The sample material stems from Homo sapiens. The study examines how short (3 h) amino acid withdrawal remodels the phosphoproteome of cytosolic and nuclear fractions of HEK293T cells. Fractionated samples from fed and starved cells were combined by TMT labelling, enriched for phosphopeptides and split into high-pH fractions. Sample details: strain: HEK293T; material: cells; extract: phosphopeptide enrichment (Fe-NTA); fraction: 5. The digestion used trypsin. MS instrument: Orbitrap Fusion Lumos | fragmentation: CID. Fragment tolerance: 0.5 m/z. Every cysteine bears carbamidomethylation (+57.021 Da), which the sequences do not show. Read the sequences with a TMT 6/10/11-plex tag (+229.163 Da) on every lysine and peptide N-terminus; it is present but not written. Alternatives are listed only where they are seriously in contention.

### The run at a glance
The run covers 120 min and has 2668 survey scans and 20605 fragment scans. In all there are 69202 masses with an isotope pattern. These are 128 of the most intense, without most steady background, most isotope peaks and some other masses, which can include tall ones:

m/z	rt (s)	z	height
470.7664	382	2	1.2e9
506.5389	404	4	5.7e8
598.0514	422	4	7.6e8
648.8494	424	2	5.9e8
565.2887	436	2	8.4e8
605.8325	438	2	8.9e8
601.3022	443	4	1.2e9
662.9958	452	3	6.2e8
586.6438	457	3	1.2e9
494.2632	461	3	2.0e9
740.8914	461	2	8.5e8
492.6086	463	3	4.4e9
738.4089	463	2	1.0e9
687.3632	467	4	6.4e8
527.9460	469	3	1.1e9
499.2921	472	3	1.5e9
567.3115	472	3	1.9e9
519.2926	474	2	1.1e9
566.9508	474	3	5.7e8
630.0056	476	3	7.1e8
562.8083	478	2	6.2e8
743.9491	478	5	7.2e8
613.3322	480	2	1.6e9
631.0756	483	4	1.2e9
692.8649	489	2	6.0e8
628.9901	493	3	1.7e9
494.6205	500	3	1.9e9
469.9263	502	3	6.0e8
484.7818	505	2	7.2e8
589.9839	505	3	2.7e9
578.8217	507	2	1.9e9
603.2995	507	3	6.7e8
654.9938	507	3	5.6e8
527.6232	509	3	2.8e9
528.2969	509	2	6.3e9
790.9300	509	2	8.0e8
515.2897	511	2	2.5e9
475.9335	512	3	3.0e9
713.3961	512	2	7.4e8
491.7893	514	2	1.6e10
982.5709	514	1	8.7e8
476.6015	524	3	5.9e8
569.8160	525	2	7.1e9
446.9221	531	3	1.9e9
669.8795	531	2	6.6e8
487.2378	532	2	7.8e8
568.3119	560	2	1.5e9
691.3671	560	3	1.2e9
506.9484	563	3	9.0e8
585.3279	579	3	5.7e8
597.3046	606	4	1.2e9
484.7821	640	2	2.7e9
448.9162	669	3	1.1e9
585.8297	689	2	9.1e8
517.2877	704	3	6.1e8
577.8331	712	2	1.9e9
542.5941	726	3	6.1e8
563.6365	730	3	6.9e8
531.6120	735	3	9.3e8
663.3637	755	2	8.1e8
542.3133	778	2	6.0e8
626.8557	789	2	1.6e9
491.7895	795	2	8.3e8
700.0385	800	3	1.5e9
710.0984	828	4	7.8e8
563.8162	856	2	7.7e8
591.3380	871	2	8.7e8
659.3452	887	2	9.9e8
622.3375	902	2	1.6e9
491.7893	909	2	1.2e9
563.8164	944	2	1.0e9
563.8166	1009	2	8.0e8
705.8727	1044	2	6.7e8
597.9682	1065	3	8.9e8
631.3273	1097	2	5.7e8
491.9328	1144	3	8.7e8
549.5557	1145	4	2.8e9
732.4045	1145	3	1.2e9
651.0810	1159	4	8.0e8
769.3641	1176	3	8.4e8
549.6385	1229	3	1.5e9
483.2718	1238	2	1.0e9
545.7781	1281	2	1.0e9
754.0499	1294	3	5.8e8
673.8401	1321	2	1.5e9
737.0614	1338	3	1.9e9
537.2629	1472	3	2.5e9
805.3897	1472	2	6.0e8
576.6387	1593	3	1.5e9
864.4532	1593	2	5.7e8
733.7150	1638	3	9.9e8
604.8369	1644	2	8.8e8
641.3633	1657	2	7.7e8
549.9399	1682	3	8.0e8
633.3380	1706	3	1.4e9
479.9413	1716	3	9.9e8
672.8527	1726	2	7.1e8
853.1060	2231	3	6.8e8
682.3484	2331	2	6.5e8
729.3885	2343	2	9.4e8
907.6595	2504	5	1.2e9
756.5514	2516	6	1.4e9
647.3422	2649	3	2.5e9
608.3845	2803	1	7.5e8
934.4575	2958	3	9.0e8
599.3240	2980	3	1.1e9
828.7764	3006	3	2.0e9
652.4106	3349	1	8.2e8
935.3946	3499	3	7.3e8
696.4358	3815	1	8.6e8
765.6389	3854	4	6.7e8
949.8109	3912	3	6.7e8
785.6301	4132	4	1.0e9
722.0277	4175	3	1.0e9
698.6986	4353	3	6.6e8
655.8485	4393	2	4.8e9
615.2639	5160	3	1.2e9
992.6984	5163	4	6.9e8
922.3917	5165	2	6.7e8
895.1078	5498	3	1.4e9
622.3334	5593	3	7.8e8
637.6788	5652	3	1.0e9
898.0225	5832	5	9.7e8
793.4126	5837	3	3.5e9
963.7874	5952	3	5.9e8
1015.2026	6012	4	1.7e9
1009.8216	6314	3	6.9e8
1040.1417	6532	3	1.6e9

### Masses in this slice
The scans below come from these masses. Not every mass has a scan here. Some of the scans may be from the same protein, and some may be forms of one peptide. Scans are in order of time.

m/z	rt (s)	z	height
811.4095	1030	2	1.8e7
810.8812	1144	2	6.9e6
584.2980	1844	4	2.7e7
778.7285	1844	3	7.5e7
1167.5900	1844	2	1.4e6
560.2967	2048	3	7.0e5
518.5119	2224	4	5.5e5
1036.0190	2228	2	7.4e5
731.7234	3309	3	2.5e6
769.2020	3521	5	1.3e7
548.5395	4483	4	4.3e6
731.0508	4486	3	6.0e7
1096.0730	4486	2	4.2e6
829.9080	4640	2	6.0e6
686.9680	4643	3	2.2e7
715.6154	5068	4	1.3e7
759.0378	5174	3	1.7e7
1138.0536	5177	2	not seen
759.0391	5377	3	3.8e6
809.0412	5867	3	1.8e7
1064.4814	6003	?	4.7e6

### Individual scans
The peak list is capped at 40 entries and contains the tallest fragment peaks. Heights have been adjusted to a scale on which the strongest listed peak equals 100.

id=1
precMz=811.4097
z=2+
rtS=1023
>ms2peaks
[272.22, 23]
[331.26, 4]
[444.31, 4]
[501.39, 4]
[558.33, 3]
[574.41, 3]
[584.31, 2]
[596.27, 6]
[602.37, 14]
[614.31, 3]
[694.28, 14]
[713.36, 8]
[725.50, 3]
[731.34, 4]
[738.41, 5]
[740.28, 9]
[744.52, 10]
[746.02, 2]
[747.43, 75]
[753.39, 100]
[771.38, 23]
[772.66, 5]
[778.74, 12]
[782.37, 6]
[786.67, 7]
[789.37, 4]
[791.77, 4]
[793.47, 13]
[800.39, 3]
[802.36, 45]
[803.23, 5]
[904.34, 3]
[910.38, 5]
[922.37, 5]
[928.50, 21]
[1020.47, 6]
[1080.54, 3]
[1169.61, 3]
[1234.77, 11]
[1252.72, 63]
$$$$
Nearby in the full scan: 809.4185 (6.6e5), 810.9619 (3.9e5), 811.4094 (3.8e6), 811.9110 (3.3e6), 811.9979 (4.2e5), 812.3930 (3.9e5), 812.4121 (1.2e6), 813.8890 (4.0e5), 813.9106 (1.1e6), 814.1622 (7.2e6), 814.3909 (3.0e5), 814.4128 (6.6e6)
Assigned peaks:
y2+ 272.22
b1+ 331.26
b2+ 444.31
b3+ 501.39
a4+ 574.41
b4-H2O+ 584.31
y6-H3PO4+ 596.27
b4+ 602.37
y6+ 694.28
b6-H2O+ 782.37
b6+ 800.39
precursor-H2O++ 802.36
b7-H2O+ 910.38
y9-H3PO4+ 922.37
b7+ 928.50
y9+ 1020.47
y11-H3PO4+ 1080.54
b10+ 1169.61
b11-H3PO4+ 1252.72
Proposed sequence: TLGTPTQPGST[Phospho]PR
How sure: 0.98
Source protein: Nucleoporin NUP35 (NUP35, Q8NFH5)

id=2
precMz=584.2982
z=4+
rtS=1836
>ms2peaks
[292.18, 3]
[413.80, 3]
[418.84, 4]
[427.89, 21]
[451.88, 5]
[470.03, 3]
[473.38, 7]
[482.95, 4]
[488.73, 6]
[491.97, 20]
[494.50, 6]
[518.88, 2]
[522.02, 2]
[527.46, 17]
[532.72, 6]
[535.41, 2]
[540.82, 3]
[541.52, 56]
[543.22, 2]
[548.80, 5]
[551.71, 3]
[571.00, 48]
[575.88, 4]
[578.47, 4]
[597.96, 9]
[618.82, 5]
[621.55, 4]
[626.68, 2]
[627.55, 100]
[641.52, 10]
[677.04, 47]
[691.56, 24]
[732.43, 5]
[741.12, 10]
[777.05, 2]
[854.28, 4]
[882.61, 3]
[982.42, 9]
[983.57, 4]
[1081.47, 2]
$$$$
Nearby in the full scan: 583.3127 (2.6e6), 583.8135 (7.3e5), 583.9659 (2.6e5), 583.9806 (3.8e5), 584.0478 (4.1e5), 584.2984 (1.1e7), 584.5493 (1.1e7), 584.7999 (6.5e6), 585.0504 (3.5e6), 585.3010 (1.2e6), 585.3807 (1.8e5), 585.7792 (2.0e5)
Assigned peaks:
b6++ 427.89
y2+ 473.38
b7++ 491.97
y7-H3PO4++ 522.02
y6++ 527.46
b8++ 541.52
y7++ 571.00
y8-H3PO4++ 578.47
b9++ 597.96
y8++ 627.55
b10++ 641.52
y9++ 677.04
b5+ 691.56
y10++ 741.12
b12++ 777.05
b6+ 854.28
b14-H3PO4++ 882.61
b7+ 982.42
b7+ isotope 983.57
b8+ 1081.47
Proposed sequence: ASTSDYQVISDRQT[Phospho]PK
How sure: 0.98
Source protein: Nucleoporin NUP35 (NUP35, Q8NFH5)

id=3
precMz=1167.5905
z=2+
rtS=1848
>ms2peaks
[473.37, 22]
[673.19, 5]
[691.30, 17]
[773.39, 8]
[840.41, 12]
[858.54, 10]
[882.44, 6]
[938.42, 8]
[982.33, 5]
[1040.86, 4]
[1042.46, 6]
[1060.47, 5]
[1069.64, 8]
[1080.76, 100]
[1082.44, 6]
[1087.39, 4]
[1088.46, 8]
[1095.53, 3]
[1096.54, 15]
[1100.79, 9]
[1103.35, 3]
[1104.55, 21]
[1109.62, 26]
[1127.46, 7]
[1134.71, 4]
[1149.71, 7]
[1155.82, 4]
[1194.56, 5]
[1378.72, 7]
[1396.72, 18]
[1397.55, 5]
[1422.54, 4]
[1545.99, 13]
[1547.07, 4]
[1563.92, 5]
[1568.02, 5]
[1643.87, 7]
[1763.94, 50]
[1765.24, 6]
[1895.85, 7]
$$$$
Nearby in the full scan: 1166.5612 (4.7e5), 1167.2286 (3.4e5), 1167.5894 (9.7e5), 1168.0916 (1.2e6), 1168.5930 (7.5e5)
Assigned peaks:
y2+ 473.37
b5+ 691.30
y11-H3PO4++ 773.39
y5-H3PO4+ 840.41
b14-H3PO4++ 882.44
y5+ 938.42
y8-H3PO4+ 1155.82
b9+ 1194.56
b11-H2O+ 1378.72
b11+ 1396.72
b11+ isotope 1397.55
y11-H3PO4+ 1545.99
y11-H3PO4+ isotope 1547.07
y11+ 1643.87
b14-H3PO4+ 1763.94
Proposed sequence: ASTSDYQVISDRQT[Phospho]PK
How sure: 0.85
Runners-up: anything else [0.15]
Source protein: Nucleoporin NUP35 (NUP35, Q8NFH5)

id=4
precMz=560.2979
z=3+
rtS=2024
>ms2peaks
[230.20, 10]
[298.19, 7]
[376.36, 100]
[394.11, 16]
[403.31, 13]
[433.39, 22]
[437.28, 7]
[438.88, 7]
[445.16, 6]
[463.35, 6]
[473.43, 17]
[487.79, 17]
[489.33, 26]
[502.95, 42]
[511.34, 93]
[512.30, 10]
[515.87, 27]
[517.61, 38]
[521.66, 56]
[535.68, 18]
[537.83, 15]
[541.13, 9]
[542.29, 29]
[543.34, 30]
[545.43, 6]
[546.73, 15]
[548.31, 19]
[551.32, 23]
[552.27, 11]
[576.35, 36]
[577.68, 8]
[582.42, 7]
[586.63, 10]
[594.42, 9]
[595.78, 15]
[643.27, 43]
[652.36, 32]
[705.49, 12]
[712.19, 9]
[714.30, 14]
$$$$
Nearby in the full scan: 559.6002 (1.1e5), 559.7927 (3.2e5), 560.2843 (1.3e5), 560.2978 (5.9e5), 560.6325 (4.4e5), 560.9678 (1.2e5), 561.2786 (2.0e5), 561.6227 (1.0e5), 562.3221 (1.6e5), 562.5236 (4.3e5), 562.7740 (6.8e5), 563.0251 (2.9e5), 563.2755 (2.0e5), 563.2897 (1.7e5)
Assigned peaks:
y1+ 376.36
b7-H3PO4++ 403.31
y6++ 437.28
b8-H3PO4++ 438.88
b3-H2O+ 463.35
b8++ 487.79
y2+ 489.33
b9-H2O++ 543.34
b10-H3PO4++ 546.73
y3+ 576.35
b4+ 582.42
b10++ 595.78
b11-H2O++ 643.27
b11++ 652.36
y4+ 705.49
Proposed sequence: GPPTGS[Phospho]PAESIK
How sure: 0.95
Source protein: Ataxin-7 (ATXN7, O15265)

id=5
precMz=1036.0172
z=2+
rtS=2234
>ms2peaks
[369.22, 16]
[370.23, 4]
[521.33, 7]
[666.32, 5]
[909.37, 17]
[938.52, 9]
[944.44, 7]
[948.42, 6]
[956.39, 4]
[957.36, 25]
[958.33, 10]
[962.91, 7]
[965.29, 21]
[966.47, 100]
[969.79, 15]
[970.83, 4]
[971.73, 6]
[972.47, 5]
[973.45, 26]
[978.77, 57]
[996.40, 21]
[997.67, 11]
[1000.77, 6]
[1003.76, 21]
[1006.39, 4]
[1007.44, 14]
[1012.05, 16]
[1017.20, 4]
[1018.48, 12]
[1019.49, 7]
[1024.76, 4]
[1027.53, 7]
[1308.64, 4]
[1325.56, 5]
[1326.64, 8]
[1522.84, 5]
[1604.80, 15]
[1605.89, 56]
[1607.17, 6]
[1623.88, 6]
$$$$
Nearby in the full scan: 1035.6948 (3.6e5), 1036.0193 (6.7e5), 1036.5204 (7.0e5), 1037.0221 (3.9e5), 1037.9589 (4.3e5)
Assigned peaks:
y3+ 369.22
y3+ isotope 370.23
b2+ 521.33
b3-H2O+ 666.32
y9-H3PO4+ 948.42
a7+ 997.67
b7-H2O+ 1007.44
b10-NH3+ 1308.64
b10+ 1325.56
b13-H3PO4+ 1604.80
Proposed sequence: YQYGGLNSGRPVT[Phospho]PPR
How sure: 0.85
Runners-up: anything else [0.15]
Source protein: Serine/threonine-protein phosphatase PP1-beta catalytic subunit (PPP1CB, P62140)

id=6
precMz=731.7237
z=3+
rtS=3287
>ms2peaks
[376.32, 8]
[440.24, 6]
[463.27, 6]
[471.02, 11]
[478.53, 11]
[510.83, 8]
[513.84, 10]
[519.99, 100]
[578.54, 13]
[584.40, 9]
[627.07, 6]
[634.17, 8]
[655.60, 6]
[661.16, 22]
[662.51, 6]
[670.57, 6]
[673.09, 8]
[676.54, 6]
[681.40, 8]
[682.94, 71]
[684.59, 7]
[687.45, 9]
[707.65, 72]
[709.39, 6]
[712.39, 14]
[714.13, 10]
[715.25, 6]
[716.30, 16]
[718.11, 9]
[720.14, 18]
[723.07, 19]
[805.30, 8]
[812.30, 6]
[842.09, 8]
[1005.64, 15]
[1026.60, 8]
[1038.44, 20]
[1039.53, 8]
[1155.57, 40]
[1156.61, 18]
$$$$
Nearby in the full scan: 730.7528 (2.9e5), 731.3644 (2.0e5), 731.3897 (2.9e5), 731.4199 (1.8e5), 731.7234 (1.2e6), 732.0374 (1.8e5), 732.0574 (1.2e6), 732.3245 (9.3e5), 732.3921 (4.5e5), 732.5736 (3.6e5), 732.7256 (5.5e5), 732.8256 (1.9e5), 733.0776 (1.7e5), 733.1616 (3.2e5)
Assigned peaks:
y1+ 376.32
y2+ 463.27
y6++ or y7-H3PO4++ 471.02
b9++ 478.53
b10++ 513.84
y7++ 519.99
b11++ 578.54
y8++ 584.40
b13++ 676.54
b6+ 716.30
b14-H3PO4++ 718.11
b10+ 1026.60
y7+ 1038.44
y7+ isotope 1039.53
b11+ 1155.57
b11+ isotope 1156.61
Proposed sequence: GSALGTPAAAEPVT[Phospho]PTSK
How sure: 0.98
Source protein: Tyrosine-protein kinase ABL1 (ABL1, P00519)

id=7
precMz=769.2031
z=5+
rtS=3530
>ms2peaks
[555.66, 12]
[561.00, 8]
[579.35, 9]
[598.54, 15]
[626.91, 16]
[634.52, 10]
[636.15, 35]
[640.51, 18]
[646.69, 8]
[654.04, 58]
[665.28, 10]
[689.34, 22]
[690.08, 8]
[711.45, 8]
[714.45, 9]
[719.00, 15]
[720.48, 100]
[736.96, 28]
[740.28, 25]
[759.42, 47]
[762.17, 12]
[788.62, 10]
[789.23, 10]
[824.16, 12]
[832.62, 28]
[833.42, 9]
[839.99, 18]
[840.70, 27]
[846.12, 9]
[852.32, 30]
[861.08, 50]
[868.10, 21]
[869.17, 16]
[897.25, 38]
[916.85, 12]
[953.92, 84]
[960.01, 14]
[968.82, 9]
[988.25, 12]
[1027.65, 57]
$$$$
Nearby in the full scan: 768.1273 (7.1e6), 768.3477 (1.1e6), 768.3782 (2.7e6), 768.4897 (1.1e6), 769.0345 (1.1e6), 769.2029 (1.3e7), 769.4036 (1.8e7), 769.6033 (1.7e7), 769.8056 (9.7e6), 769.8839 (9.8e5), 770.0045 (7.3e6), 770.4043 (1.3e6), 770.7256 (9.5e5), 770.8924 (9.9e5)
Assigned peaks:
y5++ 561.00
y14+++ 646.69
y7++ 654.04
y12++ 861.08
b12++ 897.25
b13++ 953.92
Proposed sequence: LTVENS[Phospho]PKQEAGISEGQGTAGEEEEKK
How sure: 0.65
Runners-up: LTVENSPKQEAGIS[Phospho]EGQGTAGEEEEKK [0.10]; LT[Phospho]VENSPKQEAGISEGQGTAGEEEEKK [0.10]; anything else [0.15]
The doubt is over which residue is modified.
Source protein: Density-regulated protein (DENR, O43583)

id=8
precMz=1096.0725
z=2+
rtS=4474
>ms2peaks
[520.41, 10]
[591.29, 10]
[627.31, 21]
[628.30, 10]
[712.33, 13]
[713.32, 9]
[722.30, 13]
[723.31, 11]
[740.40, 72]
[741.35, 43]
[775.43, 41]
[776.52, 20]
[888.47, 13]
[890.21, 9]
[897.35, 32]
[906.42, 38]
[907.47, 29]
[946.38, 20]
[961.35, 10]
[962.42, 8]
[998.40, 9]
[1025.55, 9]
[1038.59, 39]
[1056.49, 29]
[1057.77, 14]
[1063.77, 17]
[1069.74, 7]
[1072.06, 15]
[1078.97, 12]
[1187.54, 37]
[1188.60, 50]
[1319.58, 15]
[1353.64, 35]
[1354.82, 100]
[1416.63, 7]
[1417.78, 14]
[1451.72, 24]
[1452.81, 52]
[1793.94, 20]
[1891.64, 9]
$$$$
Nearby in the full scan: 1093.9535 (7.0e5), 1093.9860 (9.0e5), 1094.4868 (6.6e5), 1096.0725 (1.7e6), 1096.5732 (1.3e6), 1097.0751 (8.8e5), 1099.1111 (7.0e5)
Assigned peaks:
y3+ 520.41
y4+ 591.29
b4+ 627.31
b4+ isotope 628.30
a5+ 712.33
b5-H2O+ 722.30
b5+ 740.40
b5+ isotope 741.35
y6+ 775.43
y6+ isotope 776.52
y15-H2O++ 888.47
y7+ 890.21
y15++ or y16-H3PO4++ 897.35
b7-H3PO4+ 906.42
y16++ 946.38
y8+ 961.35
y10+ 1187.54
y12-H3PO4+ 1353.64
y11+ 1354.82
b11+ 1416.63
y12+ 1451.72
y15+ 1793.94
Proposed sequence: APQTLPS[Phospho]PEADALAGSK
How sure: 0.99
Source protein: Homeobox protein Hox-C9 (HOXC9, P31274)

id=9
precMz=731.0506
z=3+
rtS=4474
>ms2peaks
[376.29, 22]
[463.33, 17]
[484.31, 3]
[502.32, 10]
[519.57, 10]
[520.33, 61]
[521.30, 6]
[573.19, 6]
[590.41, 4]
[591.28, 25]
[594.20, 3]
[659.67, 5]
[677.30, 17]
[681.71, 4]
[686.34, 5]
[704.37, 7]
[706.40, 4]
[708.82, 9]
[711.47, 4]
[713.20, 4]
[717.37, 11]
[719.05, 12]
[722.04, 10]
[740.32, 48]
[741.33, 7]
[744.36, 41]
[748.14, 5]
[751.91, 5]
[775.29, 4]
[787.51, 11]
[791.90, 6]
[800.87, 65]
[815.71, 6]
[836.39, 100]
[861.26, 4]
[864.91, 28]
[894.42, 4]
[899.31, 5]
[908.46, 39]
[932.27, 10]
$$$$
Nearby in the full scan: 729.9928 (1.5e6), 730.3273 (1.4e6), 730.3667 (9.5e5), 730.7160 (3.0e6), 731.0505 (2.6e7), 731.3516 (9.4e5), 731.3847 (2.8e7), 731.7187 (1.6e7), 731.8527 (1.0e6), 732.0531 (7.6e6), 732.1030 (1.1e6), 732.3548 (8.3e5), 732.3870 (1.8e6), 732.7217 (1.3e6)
Same neutral mass as scan 8, at another charge and at about the same time. Shared peaks include that scan's b5+, y3+ and y4+.
Assigned peaks:
y1+ 376.29
y2+ 463.33
b8-H3PO4++ or y3-H2O+ 502.32
y3+ 520.33
y3+ isotope 521.30
y4+ 591.28
y10++ 594.20
y12-H3PO4++ 677.30
y5-H2O+ 686.34
y5+ 704.37
b11++ 708.82
y12-H2O++ 717.37
b5+ 740.32
b5+ isotope 741.33
b12++ 744.36
b13-H3PO4++ 751.91
b14-H3PO4++ 787.51
b13-H2O++ 791.90
b13++ 800.87
b14++ 836.39
b15++ 864.91
b16++ 908.46
Proposed sequence: APQTLPS[Phospho]PEADALAGSK
How sure: 0.98
Source protein: Homeobox protein Hox-C9 (HOXC9, P31274)

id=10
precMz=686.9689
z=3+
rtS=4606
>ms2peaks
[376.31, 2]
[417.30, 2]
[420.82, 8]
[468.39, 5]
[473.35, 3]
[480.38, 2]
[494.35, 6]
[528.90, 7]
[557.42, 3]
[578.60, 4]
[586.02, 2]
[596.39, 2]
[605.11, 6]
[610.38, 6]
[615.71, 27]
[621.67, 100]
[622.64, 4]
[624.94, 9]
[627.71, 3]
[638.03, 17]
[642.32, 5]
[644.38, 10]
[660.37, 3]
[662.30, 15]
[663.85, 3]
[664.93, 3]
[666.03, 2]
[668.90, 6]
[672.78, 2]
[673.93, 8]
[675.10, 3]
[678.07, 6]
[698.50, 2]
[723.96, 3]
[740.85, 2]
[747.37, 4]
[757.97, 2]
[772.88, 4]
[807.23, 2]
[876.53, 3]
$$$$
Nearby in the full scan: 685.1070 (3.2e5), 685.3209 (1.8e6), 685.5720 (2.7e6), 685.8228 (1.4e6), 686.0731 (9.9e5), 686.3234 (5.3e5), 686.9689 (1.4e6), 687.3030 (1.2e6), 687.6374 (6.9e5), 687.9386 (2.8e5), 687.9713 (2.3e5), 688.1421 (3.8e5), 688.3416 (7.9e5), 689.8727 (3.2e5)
Assigned peaks:
y3+ 417.30
b2+ 468.39
b7-H3PO4++ 528.90
y5-H3PO4+ 557.42
b13+++ 638.03
y6-H3PO4+ 644.38
b11-H3PO4++ 772.88
Proposed sequence: THFPQFS[Phospho]YSAS[Phospho]IRE
How sure: 0.70
Runners-up: THFPQFS[Phospho]YS[Phospho]ASIRE [0.20]; THFPQFS[Phospho]Y[Phospho]SASIRE [0.05]
The doubt is over which residue is modified.
Source protein: RAC-beta serine/threonine-protein kinase (AKT2, P31751)

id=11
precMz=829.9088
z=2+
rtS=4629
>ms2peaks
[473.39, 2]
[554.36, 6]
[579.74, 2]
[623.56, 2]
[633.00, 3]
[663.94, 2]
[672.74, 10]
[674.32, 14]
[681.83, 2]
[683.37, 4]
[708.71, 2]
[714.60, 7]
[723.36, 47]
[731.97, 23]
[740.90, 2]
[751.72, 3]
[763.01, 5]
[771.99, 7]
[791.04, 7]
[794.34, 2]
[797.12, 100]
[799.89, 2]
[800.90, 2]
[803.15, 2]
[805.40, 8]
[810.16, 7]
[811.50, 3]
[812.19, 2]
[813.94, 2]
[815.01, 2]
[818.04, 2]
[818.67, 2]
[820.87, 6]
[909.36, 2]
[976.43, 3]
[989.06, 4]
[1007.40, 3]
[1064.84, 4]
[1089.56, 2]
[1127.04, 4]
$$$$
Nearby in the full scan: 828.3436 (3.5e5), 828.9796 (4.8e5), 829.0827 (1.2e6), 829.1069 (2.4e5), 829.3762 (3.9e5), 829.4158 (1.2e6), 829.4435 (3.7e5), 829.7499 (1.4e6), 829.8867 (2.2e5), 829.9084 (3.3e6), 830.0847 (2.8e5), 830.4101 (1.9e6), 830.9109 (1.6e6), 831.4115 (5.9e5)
Assigned peaks:
b3-H3PO4+ 554.36
b10-H3PO4++ 633.00
b10-H2O++ 672.74
y6+ 683.37
b11-H3PO4++ 723.36
y7+ 797.12
precursor-H2O++ 820.87
y9-H3PO4+ 909.36
b6+ 976.43
y9+ 1007.40
b7+ 1089.56
Proposed sequence: RVS[Phospho]PLNLSSVT[Phospho]P
How sure: 0.75
Runners-up: RVS[Phospho]PLNLS[Phospho]SVTP [0.20]; RVS[Phospho]PLNLSS[Phospho]VTP [0.05]
The doubt is over which residue is modified.
Source protein: Cell division cycle protein 23 homolog (CDC23, Q9UJX2)

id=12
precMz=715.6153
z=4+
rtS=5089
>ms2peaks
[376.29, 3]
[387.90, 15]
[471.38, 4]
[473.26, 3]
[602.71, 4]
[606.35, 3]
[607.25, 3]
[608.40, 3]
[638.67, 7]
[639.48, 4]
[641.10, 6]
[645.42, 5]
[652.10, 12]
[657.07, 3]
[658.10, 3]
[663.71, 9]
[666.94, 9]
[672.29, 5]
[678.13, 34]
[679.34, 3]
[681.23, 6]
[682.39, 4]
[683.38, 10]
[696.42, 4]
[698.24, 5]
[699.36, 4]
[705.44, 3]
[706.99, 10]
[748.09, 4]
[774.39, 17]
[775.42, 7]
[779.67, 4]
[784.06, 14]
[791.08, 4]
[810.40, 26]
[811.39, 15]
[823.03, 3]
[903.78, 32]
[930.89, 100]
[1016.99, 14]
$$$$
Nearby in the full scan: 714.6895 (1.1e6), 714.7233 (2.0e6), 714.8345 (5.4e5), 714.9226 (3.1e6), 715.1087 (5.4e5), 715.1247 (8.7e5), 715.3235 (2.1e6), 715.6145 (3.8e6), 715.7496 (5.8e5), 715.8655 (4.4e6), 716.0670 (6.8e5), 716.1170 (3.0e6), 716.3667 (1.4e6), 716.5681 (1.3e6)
Assigned peaks:
y1+ 376.29
y5++ 387.90
b2+ 471.38
y3+ 606.35
y9++ 608.40
y10++ 652.10
y5+ 774.39
y5+ isotope 775.42
b5+ 810.40
b5+ isotope 811.39
b13++ 823.03
Proposed sequence: IQPLEPDS[Phospho]PTGLSENPTPATEK
How sure: 0.70
Runners-up: IQPLEPDSPTGLS[Phospho]ENPTPATEK [0.10]; IQPLEPDSPT[Phospho]GLSENPTPATEK [0.05]; anything else [0.15]
The doubt is over which residue is modified.
Source protein: Zinc finger and BTB domain-containing protein 21 (ZBTB21, Q9ULJ3)

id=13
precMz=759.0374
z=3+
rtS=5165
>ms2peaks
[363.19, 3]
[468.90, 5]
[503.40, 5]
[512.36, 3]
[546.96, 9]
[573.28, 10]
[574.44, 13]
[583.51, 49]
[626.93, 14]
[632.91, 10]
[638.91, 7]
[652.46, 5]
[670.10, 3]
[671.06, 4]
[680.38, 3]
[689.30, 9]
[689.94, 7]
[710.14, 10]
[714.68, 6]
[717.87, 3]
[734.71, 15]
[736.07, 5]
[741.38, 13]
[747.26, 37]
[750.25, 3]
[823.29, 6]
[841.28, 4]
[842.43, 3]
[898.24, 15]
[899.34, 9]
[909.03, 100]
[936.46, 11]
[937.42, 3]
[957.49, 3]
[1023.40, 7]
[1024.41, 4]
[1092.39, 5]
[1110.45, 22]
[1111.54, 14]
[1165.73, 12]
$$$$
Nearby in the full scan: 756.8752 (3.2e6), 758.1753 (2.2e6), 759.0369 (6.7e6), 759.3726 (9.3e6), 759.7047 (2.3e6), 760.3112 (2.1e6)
Assigned peaks:
y3+ 363.19
y5+ 573.28
y11-H2O++ 574.44
y11++ 583.51
y12++ 626.93
b10++ 632.91
y13++ 670.10
b11++ 689.30
y7+ 841.28
y8+ 898.24
y8+ isotope 899.34
b6+ 936.46
b6+ isotope 937.42
b7+ 1023.40
b7+ isotope 1024.41
b8-H2O+ 1092.39
b8+ 1110.45
b8+ isotope 1111.54
Proposed sequence: SIYDDISSPGLGST[Phospho]PLTSR
How sure: 0.70
Runners-up: SIYDDISSPGLGS[Phospho]TPLTSR [0.15]
The doubt is over which residue is modified.
Source protein: Nucleoporin NUP35 (NUP35, Q8NFH5)

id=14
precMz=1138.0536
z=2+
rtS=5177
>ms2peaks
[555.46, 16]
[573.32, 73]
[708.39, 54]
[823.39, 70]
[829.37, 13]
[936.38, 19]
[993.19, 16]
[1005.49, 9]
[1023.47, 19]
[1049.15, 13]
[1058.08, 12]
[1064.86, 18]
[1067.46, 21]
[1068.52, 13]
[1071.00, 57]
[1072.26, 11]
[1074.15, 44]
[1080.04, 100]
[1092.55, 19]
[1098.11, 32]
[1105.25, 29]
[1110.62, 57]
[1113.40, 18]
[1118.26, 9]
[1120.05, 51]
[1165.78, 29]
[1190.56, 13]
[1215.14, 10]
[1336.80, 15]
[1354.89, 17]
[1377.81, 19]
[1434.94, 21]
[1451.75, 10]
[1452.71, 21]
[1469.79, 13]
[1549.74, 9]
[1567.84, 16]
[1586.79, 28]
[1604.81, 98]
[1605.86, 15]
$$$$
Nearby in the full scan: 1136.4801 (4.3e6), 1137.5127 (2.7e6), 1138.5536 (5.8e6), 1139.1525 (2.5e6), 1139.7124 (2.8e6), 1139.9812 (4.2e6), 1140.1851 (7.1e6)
Assigned peaks:
y5-H2O+ 555.46
y5+ 573.32
b4+ 708.39
b5+ 823.39
b6+ 936.38
b7-H2O+ 1005.49
b7+ 1023.47
y11-H3PO4+ 1067.46
b8-H2O+ 1092.55
b8+ 1110.62
y11+ 1165.78
y14-H3PO4+ 1354.89
b11+ 1377.81
b12+ 1434.94
y14+ 1452.71
y15-H3PO4+ 1469.79
y15-H2O+ 1549.74
y15+ 1567.84
b14-H3PO4+ 1604.81
b14-H3PO4+ isotope 1605.86
Proposed sequence: SIYDDISSPGLGST[Phospho]PLTSR
How sure: 0.75
Runners-up: SIYDDISSPGLGS[Phospho]TPLTSR [0.20]
The doubt is over which residue is modified.
Source protein: Nucleoporin NUP35 (NUP35, Q8NFH5)

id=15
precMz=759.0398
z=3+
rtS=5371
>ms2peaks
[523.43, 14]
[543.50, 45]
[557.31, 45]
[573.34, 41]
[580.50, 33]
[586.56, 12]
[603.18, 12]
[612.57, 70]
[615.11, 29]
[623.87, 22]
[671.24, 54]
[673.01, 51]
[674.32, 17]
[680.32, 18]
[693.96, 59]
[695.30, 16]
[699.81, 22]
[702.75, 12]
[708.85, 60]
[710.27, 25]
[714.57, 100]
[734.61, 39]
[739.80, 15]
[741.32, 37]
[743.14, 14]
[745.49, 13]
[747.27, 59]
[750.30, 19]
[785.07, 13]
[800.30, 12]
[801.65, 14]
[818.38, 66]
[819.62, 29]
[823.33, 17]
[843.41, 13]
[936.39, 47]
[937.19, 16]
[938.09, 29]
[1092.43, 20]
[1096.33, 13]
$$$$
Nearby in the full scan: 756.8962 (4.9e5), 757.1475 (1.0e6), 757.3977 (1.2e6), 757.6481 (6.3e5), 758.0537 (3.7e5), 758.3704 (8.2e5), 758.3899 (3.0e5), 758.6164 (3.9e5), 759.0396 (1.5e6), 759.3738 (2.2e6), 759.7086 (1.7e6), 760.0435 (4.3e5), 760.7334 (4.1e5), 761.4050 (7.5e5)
Assigned peaks:
y11++ 543.50
y5+ 573.34
b10-H3PO4++ 623.87
b10++ 673.01
y6+ 674.32
b11-H3PO4++ or a4+ 680.32
b12-H3PO4++ 708.85
b13++ 801.65
y8+ 818.38
b5+ 823.33
b6+ 936.39
b6+ isotope 937.19
b8-H3PO4+ 1092.43
Proposed sequence: SIYDDISS[Phospho]PGLGSTPLTSR
How sure: 0.65
Runners-up: SIYDDIS[Phospho]SPGLGSTPLTSR [0.20]
The doubt is over which residue is modified.
Source protein: Nucleoporin NUP35 (NUP35, Q8NFH5)

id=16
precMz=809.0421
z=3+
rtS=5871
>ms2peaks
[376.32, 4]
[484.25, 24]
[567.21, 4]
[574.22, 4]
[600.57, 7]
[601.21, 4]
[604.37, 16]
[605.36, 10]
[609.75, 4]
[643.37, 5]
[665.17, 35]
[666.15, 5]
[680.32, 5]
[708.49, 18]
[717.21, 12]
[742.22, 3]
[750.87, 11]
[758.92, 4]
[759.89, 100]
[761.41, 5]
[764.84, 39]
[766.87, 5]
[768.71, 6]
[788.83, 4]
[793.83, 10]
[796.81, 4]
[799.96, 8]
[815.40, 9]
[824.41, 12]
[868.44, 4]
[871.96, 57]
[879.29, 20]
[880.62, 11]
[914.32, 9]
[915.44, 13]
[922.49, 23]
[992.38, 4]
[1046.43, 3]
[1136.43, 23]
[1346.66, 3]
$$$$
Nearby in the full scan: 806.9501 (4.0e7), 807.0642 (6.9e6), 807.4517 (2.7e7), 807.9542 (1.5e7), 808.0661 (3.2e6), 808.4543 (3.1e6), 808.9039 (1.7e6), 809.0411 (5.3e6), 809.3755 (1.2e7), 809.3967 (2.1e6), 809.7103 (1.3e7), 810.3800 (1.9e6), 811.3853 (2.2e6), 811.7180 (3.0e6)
Assigned peaks:
y4+ 484.25
y5-H3PO4+ 567.21
y10++ 604.37
y5+ 665.17
y5+ isotope 666.15
y6-H3PO4+ 680.32
b10-H2O++ 708.49
b10++ 717.21
a4+ 742.22
b11-H2O++ 764.84
b12-H2O++ 815.40
b12++ 824.41
b13-H2O++ 871.96
y7+ 879.29
b13++ 880.62
b14-H3PO4++ 922.49
y8+ 992.38
b6+ 1046.43
b9+ 1346.66
Proposed sequence: YFDDEFTAQSITIT[Phospho]PPDR
How sure: 0.90
Source protein: RAC-beta serine/threonine-protein kinase (AKT2, P31751)

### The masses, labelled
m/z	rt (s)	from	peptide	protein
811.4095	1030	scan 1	TLGTPTQPGST[Phospho]PR	NUP35
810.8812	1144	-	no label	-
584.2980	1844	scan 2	ASTSDYQVISDRQT[Phospho]PK	NUP35
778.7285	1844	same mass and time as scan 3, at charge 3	ASTSDYQVISDRQT[Phospho]PK	NUP35
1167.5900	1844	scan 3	ASTSDYQVISDRQT[Phospho]PK	NUP35
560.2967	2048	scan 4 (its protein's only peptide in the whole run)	GPPTGS[Phospho]PAESIK	ATXN7 (rests on one peptide)
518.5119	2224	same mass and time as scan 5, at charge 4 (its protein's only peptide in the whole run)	YQYGGLNSGRPVT[Phospho]PPR	PPP1CB (rests on one peptide)
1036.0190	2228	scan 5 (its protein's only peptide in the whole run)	YQYGGLNSGRPVT[Phospho]PPR	PPP1CB (rests on one peptide)
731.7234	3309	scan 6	GSALGTPAAAEPVT[Phospho]PTSK	ABL1
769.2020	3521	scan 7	LTVENS[Phospho]PKQEAGISEGQGTAGEEEEKK (site uncertain)	DENR
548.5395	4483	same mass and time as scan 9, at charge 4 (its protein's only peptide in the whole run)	APQTLPS[Phospho]PEADALAGSK	HOXC9 (rests on one peptide)
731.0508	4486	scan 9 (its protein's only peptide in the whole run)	APQTLPS[Phospho]PEADALAGSK	HOXC9 (rests on one peptide)
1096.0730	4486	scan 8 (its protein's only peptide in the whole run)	APQTLPS[Phospho]PEADALAGSK	HOXC9 (rests on one peptide)
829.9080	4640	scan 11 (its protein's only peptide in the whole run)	RVS[Phospho]PLNLSSVT[Phospho]P (site uncertain)	CDC23 (rests on one peptide)
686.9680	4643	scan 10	THFPQFS[Phospho]YSAS[Phospho]IRE (site uncertain)	AKT2
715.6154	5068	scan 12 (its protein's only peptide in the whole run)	IQPLEPDS[Phospho]PTGLSENPTPATEK (site uncertain)	ZBTB21 (rests on one peptide)
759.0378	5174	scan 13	SIYDDISSPGLGST[Phospho]PLTSR (site uncertain)	NUP35
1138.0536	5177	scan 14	SIYDDISSPGLGST[Phospho]PLTSR (site uncertain)	NUP35
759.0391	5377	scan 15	SIYDDISS[Phospho]PGLGSTPLTSR (site uncertain)	NUP35
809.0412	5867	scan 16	YFDDEFTAQSITIT[Phospho]PPDR	AKT2
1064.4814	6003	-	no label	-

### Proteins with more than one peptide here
- Scans 1, 2, 3, 13, 14 and 15: 3 peptides of Nucleoporin NUP35 (NUP35, Q8NFH5). These scans cover residues 93-111, 270-282 and 295-310 of its 326 residues.
- Scans 10 and 16: 2 peptides of RAC-beta serine/threonine-protein kinase (AKT2, P31751). These scans cover residues 438-455 and 468-481 of its 481 residues.